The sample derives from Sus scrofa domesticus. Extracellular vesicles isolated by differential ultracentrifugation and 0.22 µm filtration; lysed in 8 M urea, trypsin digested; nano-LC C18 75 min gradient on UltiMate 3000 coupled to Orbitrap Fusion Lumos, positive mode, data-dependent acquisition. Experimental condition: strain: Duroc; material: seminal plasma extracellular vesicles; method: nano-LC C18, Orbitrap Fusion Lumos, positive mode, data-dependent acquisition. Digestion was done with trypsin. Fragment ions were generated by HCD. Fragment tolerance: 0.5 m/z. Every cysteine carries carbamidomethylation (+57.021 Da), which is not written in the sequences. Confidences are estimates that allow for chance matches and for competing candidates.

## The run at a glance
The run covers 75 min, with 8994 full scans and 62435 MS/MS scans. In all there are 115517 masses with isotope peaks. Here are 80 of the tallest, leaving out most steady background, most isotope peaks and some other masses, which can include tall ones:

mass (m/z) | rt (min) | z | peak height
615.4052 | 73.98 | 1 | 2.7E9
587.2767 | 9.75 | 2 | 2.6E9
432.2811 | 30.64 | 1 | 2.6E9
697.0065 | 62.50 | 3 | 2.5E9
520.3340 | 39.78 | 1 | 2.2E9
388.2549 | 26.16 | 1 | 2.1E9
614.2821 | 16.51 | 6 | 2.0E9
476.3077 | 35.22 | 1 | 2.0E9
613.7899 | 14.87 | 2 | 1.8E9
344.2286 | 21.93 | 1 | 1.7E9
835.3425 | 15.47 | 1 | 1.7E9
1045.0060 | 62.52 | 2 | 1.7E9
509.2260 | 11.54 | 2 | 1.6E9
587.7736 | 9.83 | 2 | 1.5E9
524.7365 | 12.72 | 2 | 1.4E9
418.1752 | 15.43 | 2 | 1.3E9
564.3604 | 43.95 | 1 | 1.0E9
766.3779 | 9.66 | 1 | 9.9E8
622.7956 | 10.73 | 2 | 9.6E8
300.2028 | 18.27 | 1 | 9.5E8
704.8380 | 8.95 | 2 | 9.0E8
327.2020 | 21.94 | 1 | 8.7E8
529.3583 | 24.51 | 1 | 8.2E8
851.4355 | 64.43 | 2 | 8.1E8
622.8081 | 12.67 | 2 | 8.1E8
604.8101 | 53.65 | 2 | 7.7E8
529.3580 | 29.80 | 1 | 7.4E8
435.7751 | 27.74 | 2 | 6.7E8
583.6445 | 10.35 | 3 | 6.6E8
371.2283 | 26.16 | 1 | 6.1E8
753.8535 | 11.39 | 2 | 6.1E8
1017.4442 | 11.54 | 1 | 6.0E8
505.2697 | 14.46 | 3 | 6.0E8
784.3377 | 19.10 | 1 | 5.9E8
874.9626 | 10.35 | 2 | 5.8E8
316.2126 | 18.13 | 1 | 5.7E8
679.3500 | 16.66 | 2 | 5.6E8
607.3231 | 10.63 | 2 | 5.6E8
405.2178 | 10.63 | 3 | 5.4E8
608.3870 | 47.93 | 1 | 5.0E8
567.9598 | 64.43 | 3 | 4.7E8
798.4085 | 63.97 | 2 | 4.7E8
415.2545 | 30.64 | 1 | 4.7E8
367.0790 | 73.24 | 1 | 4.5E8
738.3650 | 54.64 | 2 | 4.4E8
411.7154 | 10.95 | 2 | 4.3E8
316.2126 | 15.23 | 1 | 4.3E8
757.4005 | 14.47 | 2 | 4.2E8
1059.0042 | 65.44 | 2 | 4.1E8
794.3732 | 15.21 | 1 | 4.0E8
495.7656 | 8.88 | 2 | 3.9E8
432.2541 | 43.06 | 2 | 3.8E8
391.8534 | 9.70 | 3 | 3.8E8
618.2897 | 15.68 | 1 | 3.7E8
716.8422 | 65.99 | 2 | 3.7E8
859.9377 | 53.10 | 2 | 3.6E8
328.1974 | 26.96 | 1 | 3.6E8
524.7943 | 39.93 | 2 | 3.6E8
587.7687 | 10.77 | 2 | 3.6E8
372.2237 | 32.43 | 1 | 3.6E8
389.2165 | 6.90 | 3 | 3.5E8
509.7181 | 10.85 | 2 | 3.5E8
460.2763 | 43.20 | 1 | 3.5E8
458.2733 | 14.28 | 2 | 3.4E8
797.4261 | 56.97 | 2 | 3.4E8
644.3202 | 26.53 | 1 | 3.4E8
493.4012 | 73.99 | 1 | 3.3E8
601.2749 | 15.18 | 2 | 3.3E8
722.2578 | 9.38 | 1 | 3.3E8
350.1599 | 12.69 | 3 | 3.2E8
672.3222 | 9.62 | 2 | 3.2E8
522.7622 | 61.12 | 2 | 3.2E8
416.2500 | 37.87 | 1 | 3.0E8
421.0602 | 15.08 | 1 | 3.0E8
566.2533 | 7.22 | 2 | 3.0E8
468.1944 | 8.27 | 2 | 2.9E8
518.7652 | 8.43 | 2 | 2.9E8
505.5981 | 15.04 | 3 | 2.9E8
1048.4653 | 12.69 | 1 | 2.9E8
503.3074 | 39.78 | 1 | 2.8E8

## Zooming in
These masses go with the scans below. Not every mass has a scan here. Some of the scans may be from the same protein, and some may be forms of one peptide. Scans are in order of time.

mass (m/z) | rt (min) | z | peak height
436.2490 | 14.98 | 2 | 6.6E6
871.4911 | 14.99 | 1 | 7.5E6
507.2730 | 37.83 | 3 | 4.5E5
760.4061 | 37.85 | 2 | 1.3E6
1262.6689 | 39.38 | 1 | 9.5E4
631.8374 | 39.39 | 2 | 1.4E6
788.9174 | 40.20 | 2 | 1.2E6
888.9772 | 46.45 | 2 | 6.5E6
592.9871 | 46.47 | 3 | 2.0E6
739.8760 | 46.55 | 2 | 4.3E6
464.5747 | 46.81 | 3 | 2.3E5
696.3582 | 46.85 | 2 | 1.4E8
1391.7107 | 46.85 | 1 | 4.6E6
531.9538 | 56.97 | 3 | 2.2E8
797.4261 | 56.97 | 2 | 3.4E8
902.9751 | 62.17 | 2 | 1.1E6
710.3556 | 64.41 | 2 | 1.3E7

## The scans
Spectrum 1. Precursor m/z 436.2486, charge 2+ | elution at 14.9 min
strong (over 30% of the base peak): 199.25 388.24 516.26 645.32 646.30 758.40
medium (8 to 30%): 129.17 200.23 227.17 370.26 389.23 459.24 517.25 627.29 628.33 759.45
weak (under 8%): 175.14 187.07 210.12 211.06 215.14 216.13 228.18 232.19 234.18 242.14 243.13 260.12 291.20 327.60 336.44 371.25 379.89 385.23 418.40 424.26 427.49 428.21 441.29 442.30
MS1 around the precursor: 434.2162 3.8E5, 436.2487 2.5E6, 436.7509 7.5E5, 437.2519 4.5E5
Proposed peptide: ILEGAPGSK (confidence 99%)
Peak assignments:
mz,ion
129.17,y1-H2O
199.25,a2
210.12,b2-NH3
227.17,b2
234.18,y2
291.20,y3
370.26,y4-H2O
379.89,y8 2+
385.23,a4
388.24,y4
389.23,y4 isotope
441.29,y5-H2O
459.24,y5
516.26,y6
517.25,y6 isotope
627.29,y7-H2O
645.32,y7
646.30,y7 isotope
758.40,y8

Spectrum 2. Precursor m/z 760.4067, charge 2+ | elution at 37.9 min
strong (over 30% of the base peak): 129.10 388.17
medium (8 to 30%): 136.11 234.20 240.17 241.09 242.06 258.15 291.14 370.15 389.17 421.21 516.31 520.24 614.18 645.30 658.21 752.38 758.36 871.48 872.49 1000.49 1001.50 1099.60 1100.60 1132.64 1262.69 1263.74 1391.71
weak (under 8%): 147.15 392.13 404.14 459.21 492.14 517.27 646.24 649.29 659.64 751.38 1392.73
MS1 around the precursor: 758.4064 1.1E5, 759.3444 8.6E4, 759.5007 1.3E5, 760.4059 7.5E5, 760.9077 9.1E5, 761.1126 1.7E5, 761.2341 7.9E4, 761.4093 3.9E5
Against scan 1, this peptide measures about 648.32 Da heavier. Shared peaks include that scan's y2, y3, y4, y5, y6, y7 and y8.
Proposed peptide: KEYVEILEGAPGSK (confidence 99%)
Peak assignments:
mz,ion
129.10,y1-H2O
136.11,imm. Y
147.15,y1
234.20,y2
240.17,b2-H2O
258.15,b2
291.14,y3
370.15,y4-H2O
388.17,y4
389.17,y4 isotope
404.14,b3-NH3
421.21,b3
459.21,y5
516.31,y6
517.27,y6 isotope
520.24,b4
645.30,y7
646.24,y7 isotope
649.29,b5
751.38,precursor-H2O 2+
752.38,precursor-NH3 2+
758.36,y8
871.48,y9
872.49,y9 isotope
1000.49,y10
1001.50,y10 isotope
1099.60,y11
1100.60,y11 isotope
1132.64,b10
1262.69,y12
1263.74,y12 isotope
1391.71,y13
1392.73,y13 isotope

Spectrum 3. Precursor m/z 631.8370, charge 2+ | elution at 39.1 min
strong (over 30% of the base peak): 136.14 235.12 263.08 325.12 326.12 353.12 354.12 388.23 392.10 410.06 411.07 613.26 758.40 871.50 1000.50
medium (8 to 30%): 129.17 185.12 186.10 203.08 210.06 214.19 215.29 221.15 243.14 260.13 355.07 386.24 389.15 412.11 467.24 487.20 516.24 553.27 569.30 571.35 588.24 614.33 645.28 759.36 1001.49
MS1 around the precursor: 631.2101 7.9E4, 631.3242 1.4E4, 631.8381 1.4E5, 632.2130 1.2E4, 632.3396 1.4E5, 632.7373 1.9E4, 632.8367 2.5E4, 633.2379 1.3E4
Compared with scan 2, this peptide measures about 257.14 Da lighter. Shared peaks include that scan's y4, y6, y7, y8, y9 and y10. Shifted by that mass: scan 2's b4 to 263.08 (b2 here), b5 to 392.10 (b3 here).
Proposed peptide: YVEILEGAPGSK (confidence 99%)
Peak assignments:
mz,ion
129.17,y1-H2O
235.12,a2
263.08,b2
388.23,y4
389.15,y4 isotope
392.10,b3
487.20,b4-H2O
516.24,y6
645.28,y7
758.40,y8
759.36,y8 isotope
871.50,y9
1000.50,y10
1001.49,y10 isotope

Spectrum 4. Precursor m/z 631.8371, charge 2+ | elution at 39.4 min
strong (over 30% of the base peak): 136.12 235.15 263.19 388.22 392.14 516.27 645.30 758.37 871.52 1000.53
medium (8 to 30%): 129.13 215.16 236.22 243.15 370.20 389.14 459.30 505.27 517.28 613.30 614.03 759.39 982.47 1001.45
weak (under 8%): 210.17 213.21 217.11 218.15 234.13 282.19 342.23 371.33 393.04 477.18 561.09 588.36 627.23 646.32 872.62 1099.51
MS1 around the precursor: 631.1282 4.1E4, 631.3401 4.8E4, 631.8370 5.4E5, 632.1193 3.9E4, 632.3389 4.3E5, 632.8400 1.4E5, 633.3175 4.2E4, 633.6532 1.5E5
Same precursor as scan 3 and at about the same time. The peaks in common include that scan's b2, b3, y4, y6, y7, y8, y9 and y10.
Proposed peptide: YVEILEGAPGSK (confidence 99%)
Peak assignments:
mz,ion
129.13,y1-H2O
217.11,y2-NH3
234.13,y2
235.15,a2
263.19,b2
370.20,y4-H2O
388.22,y4
389.14,y4 isotope
392.14,b3
393.04,b3 isotope
459.30,y5
477.18,a4
505.27,b4
516.27,y6
517.28,y6 isotope
627.23,y7-H2O
645.30,y7
646.32,y7 isotope
758.37,y8
759.39,y8 isotope
871.52,y9
872.62,y9 isotope
982.47,y10-H2O
1000.53,y10
1001.45,y10 isotope

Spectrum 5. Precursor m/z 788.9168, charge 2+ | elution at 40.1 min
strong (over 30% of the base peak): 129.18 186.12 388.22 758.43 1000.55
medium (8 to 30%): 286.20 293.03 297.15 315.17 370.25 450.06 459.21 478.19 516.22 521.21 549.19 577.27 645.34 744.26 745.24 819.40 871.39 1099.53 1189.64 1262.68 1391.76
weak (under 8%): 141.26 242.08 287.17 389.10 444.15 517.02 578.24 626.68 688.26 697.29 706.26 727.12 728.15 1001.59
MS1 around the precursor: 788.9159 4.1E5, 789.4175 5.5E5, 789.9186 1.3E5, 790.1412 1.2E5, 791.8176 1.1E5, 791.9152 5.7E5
Compared with scan 2, this peptide measures about 57.02 Da heavier. Recurring here: scan 2's y6, y7, y8, y9, y10, y11, y12 and y13. Shifted by that mass: scan 2's b2 to 315.17 (b3 here), b3 to 478.19 (b4 here), b4 to 577.27 (b5 here), b5 to 706.26 (b6 here), b10 to 1189.64 (b11 here).
Proposed peptide: GKEYVEILEGAPGSK (confidence 99%)
Peak assignments:
mz,ion
129.18,y1-H2O
186.12,b2
297.15,b3-H2O
315.17,b3
370.25,y4-H2O
388.22,y4
389.10,y4 isotope
459.21,y5
478.19,b4
516.22,y6
517.02,y6 isotope
549.19,a5
577.27,b5
578.24,b5 isotope
645.34,y7
688.26,b6-H2O
706.26,b6
758.43,y8
819.40,b7
871.39,y9
1000.55,y10
1001.59,y10 isotope
1099.53,y11
1189.64,b11
1262.68,y12
1391.76,y13

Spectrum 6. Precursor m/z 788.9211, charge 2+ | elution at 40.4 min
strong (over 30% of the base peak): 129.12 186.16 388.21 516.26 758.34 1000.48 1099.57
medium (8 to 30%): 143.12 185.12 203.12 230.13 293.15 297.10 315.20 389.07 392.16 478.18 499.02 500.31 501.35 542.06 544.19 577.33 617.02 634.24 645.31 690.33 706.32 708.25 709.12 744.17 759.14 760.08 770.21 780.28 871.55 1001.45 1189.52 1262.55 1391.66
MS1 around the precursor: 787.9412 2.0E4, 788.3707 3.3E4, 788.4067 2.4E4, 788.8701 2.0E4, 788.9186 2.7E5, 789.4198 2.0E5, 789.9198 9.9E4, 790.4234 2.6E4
The same precursor as scan 5 and at about the same time. Shared peaks include that scan's y6, y7, y8, y9, y10, y11, y12 and y13.
Proposed peptide: GKEYVEILEGAPGSK (confidence 99%)
Peak assignments:
mz,ion
129.12,y1-H2O
186.16,b2
297.10,b3-H2O
315.20,b3
388.21,y4
389.07,y4 isotope
478.18,b4
516.26,y6
577.33,b5
645.31,y7
706.32,b6
758.34,y8
759.14,y8 isotope
871.55,y9
1000.48,y10
1001.45,y10 isotope
1099.57,y11
1189.52,b11
1262.55,y12
1391.66,y13

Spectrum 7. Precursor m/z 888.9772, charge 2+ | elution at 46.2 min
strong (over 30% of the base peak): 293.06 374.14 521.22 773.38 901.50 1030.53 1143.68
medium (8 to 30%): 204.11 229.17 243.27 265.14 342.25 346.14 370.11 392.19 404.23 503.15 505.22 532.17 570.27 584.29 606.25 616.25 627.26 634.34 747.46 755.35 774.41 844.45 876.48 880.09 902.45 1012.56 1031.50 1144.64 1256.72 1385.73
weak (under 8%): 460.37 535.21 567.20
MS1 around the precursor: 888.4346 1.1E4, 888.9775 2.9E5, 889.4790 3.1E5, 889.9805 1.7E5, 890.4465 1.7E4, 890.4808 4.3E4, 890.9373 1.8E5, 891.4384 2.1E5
Proposed peptide: EYVEILEGAPGSKSLGK (confidence 99%)
Peak assignments:
mz,ion
204.11,y2
265.14,a2
293.06,b2
374.14,b3-H2O
392.19,b3
404.23,y4
503.15,b4-H2O
521.22,b4
606.25,a5
616.25,b5-H2O
634.34,b5
747.46,b6
755.35,y8-H2O
773.38,y8
774.41,y8 isotope
844.45,y9
876.48,b7
880.09,precursor-H2O 2+
901.50,y10
902.45,y10 isotope
1012.56,y11-H2O
1030.53,y11
1031.50,y11 isotope
1143.68,y12
1144.64,y12 isotope
1256.72,y13
1385.73,y14

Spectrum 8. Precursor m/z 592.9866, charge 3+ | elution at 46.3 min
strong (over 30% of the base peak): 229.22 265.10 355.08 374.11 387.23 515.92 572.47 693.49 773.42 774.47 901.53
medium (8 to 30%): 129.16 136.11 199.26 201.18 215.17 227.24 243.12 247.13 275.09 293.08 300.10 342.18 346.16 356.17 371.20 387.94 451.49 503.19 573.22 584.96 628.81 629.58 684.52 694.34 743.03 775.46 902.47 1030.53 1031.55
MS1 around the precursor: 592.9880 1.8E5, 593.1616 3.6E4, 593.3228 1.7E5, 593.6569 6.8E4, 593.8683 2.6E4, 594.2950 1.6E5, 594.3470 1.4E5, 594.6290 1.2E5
Same neutral mass as scan 7, in a different charge state and at about the same time. Recurring here: that scan's b2, y8, y10 and y11.
Proposed peptide: EYVEILEGAPGSKSLGK (confidence 90%)
Peak assignments:
mz,ion
129.16,y1-H2O
136.11,imm. Y
265.10,a2
275.09,b2-H2O
293.08,b2
300.10,y3-NH3
374.11,b3-H2O or b6 2+
387.23,y8 2+
451.49,y10 2+
503.19,b4-H2O or b9 2+
515.92,y11 2+
572.47,y12 2+
628.81,y13 2+
684.52,y14-H2O 2+
693.49,y14 2+
743.03,y15 2+
773.42,y8
774.47,y8 isotope
901.53,y10
902.47,y10 isotope
1030.53,y11
1031.55,y11 isotope

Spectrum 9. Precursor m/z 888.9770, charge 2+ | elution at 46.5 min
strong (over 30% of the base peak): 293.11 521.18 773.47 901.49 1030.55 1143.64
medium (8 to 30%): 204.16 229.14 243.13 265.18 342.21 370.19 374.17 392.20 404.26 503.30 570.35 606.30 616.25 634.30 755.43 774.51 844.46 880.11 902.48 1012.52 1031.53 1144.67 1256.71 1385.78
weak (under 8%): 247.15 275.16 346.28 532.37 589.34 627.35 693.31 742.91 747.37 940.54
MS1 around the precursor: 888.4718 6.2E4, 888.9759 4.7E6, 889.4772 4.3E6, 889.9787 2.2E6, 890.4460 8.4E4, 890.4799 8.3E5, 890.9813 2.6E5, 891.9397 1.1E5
Same precursor as scan 7 and at about the same time. The peaks in common include that scan's y4, y8, y9, y10, y11, y12, y13 and y14.
Proposed peptide: EYVEILEGAPGSKSLGK (confidence 99%)
Peak assignments:
mz,ion
204.16,y2
265.18,a2
275.16,b2-H2O
293.11,b2
374.17,b3-H2O
392.20,b3
404.26,y4
503.30,b4-H2O
521.18,b4
532.37,y5
606.30,a5
616.25,b5-H2O
634.30,b5
693.31,y14 2+
742.91,y15 2+
747.37,b6
755.43,y8-H2O
773.47,y8
774.51,y8 isotope
844.46,y9
880.11,precursor-H2O 2+
901.49,y10
902.48,y10 isotope
1012.52,y11-H2O
1030.55,y11
1031.53,y11 isotope
1143.64,y12
1144.67,y12 isotope
1256.71,y13
1385.78,y14

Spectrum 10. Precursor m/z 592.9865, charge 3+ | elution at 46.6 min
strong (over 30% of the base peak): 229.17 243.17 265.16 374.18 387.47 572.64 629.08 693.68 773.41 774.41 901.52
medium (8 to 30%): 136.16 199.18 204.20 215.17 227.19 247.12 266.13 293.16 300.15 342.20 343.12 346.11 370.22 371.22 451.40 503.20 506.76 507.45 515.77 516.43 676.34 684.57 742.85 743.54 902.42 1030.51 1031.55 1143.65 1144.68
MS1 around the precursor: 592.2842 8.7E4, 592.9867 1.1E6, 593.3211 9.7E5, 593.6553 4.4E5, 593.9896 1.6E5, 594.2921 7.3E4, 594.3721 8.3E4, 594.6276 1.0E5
Same precursor as scan 8 and at about the same time. The peaks in common include that scan's y10, y10 2+, y11, y11 2+, y12 2+, y13 2+, y14 2+ and y15 2+.
Proposed peptide: EYVEILEGAPGSKSLGK (confidence 99%)
Peak assignments:
mz,ion
136.16,imm. Y
204.20,y2
265.16,a2
293.16,b2
300.15,y3-NH3
374.18,b3-H2O or b6 2+
387.47,y8 2+
451.40,y10 2+
503.20,b4-H2O or b9 2+
506.76,y11-H2O 2+
515.77,y11 2+
572.64,y12 2+
629.08,y13 2+
676.34,y7
684.57,y14-H2O 2+
693.68,y14 2+
742.85,y15 2+
773.41,y8
774.41,y8 isotope
901.52,y10
902.42,y10 isotope
1030.51,y11
1031.55,y11 isotope
1143.65,y12

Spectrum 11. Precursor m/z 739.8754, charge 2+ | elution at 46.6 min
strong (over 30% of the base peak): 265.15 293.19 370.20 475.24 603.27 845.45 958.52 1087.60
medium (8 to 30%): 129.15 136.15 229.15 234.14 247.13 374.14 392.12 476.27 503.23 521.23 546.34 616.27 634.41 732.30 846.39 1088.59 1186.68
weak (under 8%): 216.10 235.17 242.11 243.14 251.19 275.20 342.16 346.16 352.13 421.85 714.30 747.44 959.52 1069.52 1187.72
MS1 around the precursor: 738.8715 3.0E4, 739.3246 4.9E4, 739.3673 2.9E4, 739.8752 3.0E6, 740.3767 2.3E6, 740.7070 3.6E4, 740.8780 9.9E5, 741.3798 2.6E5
Compared with scan 10, this peptide measures about 298.20 Da lighter. The peaks in common include scan 10's b2. Shifted by that mass: scan 10's y8 to 475.24 (y5 here), y10 to 603.27 (y7 here), y11 to 732.30 (y8 here), y12 to 845.45 (y9 here).
Proposed peptide: EYVEILEGAPGSKS (confidence 99%)
Peak assignments:
mz,ion
136.15,imm. Y
216.10,y2-H2O
234.14,y2
265.15,a2
275.20,b2-H2O
293.19,b2
374.14,b3-H2O
392.12,b3
475.24,y5
476.27,y5 isotope
503.23,b4-H2O
521.23,b4
546.34,y6
603.27,y7
616.27,b5-H2O
634.41,b5
714.30,y8-H2O
732.30,y8
747.44,b6
845.45,y9
846.39,y9 isotope
958.52,y10
959.52,y10 isotope
1069.52,y11-H2O
1087.60,y11
1088.59,y11 isotope
1186.68,y12
1187.72,y12 isotope

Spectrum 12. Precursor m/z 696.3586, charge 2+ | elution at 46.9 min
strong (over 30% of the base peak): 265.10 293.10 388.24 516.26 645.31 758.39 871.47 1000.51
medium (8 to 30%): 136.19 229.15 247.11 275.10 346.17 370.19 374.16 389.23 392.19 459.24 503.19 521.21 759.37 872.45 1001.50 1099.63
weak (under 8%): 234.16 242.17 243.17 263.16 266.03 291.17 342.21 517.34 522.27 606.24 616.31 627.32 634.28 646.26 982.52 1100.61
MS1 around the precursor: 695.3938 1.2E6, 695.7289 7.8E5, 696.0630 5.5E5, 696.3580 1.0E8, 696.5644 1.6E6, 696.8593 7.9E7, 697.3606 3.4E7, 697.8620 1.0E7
Relative to scan 11, this peptide measures about 87.03 Da lighter. Shared peaks include that scan's b2, b3, b4 and b5. Moved by the same mass: that scan's y5 to 388.24 (y4 here), y6 to 459.24 (y5 here), y7 to 516.26 (y6 here), y8 to 645.31 (y7 here), y9 to 758.39 (y8 here).
Proposed peptide: EYVEILEGAPGSK (confidence 99%)
Peak assignments:
mz,ion
136.19,imm. Y
234.16,y2
265.10,a2
275.10,b2-H2O
291.17,y3
293.10,b2
370.19,y4-H2O
374.16,b3-H2O
388.24,y4
389.23,y4 isotope
392.19,b3
459.24,y5
503.19,b4-H2O
516.26,y6
517.34,y6 isotope
521.21,b4
522.27,b4 isotope
606.24,a5
616.31,b5-H2O
627.32,y7-H2O
634.28,b5
645.31,y7
646.26,y7 isotope
758.39,y8
759.37,y8 isotope
871.47,y9
872.45,y9 isotope
982.52,y10-H2O
1000.51,y10
1001.50,y10 isotope
1099.63,y11
1100.61,y11 isotope

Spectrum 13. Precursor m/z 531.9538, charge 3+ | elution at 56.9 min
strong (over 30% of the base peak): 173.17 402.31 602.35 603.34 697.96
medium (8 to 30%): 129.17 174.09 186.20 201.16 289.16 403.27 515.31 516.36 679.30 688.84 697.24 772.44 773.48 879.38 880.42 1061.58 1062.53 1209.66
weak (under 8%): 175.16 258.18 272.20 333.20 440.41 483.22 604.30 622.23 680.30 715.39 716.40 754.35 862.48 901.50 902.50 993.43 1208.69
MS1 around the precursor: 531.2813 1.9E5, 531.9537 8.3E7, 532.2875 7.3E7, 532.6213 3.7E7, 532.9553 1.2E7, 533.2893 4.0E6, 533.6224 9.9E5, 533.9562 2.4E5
Proposed peptide: SLGKFCEGLSILNR (confidence 99%)
Peak assignments:
mz,ion
173.17,a2
201.16,b2
258.18,b3
272.20,y2-NH3
289.16,y2
402.31,y3
403.27,y3 isotope
515.31,y4
602.35,y5
688.84,y12-NH3 2+ or y12-H2O 2+
697.24,y12 2+
715.39,y6
772.44,y7
879.38,b8
901.50,y8
1061.58,y9
1208.69,y10

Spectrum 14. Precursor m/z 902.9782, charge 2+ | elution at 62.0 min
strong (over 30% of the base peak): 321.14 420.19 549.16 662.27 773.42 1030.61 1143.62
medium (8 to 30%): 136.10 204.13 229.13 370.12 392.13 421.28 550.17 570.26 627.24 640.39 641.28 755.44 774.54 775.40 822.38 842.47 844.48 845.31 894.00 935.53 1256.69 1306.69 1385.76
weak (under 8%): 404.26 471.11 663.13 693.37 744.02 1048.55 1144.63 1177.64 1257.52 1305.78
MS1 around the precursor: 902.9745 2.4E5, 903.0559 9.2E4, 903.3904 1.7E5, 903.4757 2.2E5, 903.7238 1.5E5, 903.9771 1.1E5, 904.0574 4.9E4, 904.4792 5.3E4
Relative to scan 7, the neutral mass is about 28.00 Da heavier. The peaks in common include that scan's y2, y4, y8, y9, y11, y12, y13 and y14. Moved by the same mass: scan 7's b2 to 321.14, b3 to 420.19, b4 to 549.16, b5 to 662.27, b6 to 775.40.
Proposed peptide: [Formyl]-EYVEILEGAPGSKSLGK (confidence 90%)
Peak assignments:
mz,ion
136.10,imm. Y
204.13,y2
321.14,b2
392.13,a3
404.26,y4
420.19,b3
421.28,b3 isotope
549.16,b4
550.17,b4 isotope
662.27,b5
663.13,b5 isotope
693.37,y14 2+
755.44,y8-H2O
773.42,y8
774.54,y8 isotope
775.40,b6
844.48,y9
894.00,precursor-H2O 2+
1030.61,y11
1143.62,y12
1144.63,y12 isotope
1256.69,y13
1257.52,y13 isotope
1385.76,y14

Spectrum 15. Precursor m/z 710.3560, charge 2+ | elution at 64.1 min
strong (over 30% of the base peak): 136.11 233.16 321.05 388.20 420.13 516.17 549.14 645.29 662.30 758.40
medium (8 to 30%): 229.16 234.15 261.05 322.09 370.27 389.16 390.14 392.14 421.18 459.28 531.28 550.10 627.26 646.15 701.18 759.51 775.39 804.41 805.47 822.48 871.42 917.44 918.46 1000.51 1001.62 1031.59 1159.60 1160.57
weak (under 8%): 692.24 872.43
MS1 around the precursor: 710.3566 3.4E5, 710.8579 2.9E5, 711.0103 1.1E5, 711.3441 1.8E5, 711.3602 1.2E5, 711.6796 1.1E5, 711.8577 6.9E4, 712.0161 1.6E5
Against scan 12, this peptide measures about 27.99 Da heavier. Recurring here: that scan's y2, y4, y5, y6, y7, y8, y9 and y10. Moved by the same mass: scan 12's b2 to 321.05, b3 to 420.13, b4 to 549.14, b5 to 662.30.
Proposed peptide: [Formyl]-EYVEILEGAPGSK (confidence 90%)
Peak assignments:
mz,ion
136.11,imm. Y
234.15,y2
321.05,b2
370.27,y4-H2O
388.20,y4
389.16,y4 isotope
392.14,a3
420.13,b3
421.18,b3 isotope
459.28,y5
516.17,y6
531.28,b4-H2O
549.14,b4
550.10,b4 isotope
627.26,y7-H2O
645.29,y7
646.15,y7 isotope
662.30,b5
701.18,precursor-H2O 2+
758.40,y8
759.51,y8 isotope
775.39,b6
871.42,y9
872.43,y9 isotope
1000.51,y10
1001.62,y10 isotope

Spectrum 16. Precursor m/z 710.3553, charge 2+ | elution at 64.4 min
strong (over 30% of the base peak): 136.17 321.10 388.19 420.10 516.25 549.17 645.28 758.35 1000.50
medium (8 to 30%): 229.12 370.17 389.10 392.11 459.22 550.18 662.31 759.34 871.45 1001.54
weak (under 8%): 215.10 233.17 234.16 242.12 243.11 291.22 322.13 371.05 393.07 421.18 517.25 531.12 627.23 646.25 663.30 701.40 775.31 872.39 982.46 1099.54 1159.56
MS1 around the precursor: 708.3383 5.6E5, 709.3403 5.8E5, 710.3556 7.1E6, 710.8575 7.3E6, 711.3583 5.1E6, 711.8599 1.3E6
Same precursor as scan 15 and at about the same time. The peaks in common include that scan's y2, y4, y5, y6, y7, y8, y9 and y10.
Proposed peptide: [Formyl]-EYVEILEGAPGSK (confidence 90%)
Peak assignments:
mz,ion
136.17,imm. Y
234.16,y2
291.22,y3
321.10,b2
370.17,y4-H2O
388.19,y4
389.10,y4 isotope
392.11,a3
420.10,b3
421.18,b3 isotope
459.22,y5
516.25,y6
517.25,y6 isotope
531.12,b4-H2O
549.17,b4
550.18,b4 isotope
627.23,y7-H2O
645.28,y7
646.25,y7 isotope
662.31,b5
663.30,b5 isotope
701.40,precursor-H2O 2+
758.35,y8
759.34,y8 isotope
775.31,b6
871.45,y9
872.39,y9 isotope
982.46,y10-H2O
1000.50,y10
1001.54,y10 isotope
1099.54,y11

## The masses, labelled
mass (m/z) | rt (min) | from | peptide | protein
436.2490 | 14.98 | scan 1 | ILEGAPGSK | Major seminal plasma glycoprotein PSP-I (P35495)
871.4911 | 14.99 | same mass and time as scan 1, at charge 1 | ILEGAPGSK | Major seminal plasma glycoprotein PSP-I (P35495)
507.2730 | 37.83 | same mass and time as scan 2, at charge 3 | KEYVEILEGAPGSK | Major seminal plasma glycoprotein PSP-I (P35495)
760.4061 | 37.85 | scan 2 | KEYVEILEGAPGSK | Major seminal plasma glycoprotein PSP-I (P35495)
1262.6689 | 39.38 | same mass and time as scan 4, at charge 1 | YVEILEGAPGSK | Major seminal plasma glycoprotein PSP-I (P35495)
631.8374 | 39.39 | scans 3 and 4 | YVEILEGAPGSK | Major seminal plasma glycoprotein PSP-I (P35495)
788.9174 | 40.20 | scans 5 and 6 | GKEYVEILEGAPGSK | Major seminal plasma glycoprotein PSP-I (P35495)
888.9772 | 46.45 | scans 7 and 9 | EYVEILEGAPGSKSLGK | Major seminal plasma glycoprotein PSP-I (P35495)
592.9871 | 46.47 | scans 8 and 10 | EYVEILEGAPGSKSLGK | Major seminal plasma glycoprotein PSP-I (P35495)
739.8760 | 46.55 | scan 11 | EYVEILEGAPGSKS | Major seminal plasma glycoprotein PSP-I (P35495)
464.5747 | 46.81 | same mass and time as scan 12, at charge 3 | EYVEILEGAPGSK | Major seminal plasma glycoprotein PSP-I (P35495)
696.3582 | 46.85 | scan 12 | EYVEILEGAPGSK | Major seminal plasma glycoprotein PSP-I (P35495)
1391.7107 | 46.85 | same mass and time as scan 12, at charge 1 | EYVEILEGAPGSK | Major seminal plasma glycoprotein PSP-I (P35495)
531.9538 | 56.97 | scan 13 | SLGKFCEGLSILNR | Major seminal plasma glycoprotein PSP-I (P35495)
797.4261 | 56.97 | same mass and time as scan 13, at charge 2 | SLGKFCEGLSILNR | Major seminal plasma glycoprotein PSP-I (P35495)
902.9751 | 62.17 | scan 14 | [Formyl]-EYVEILEGAPGSKSLGK | Major seminal plasma glycoprotein PSP-I (P35495)
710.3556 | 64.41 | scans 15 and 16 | [Formyl]-EYVEILEGAPGSK | Major seminal plasma glycoprotein PSP-I (P35495)

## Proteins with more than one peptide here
- Scans 1, 2, 3, 4, 5, 6, 7, 8, 9, 10, 11, 12, 13, 14, 15 and 16: 8 peptides of Major seminal plasma glycoprotein PSP-I (P35495). These scans cover residues 75-103 of its 133 residues.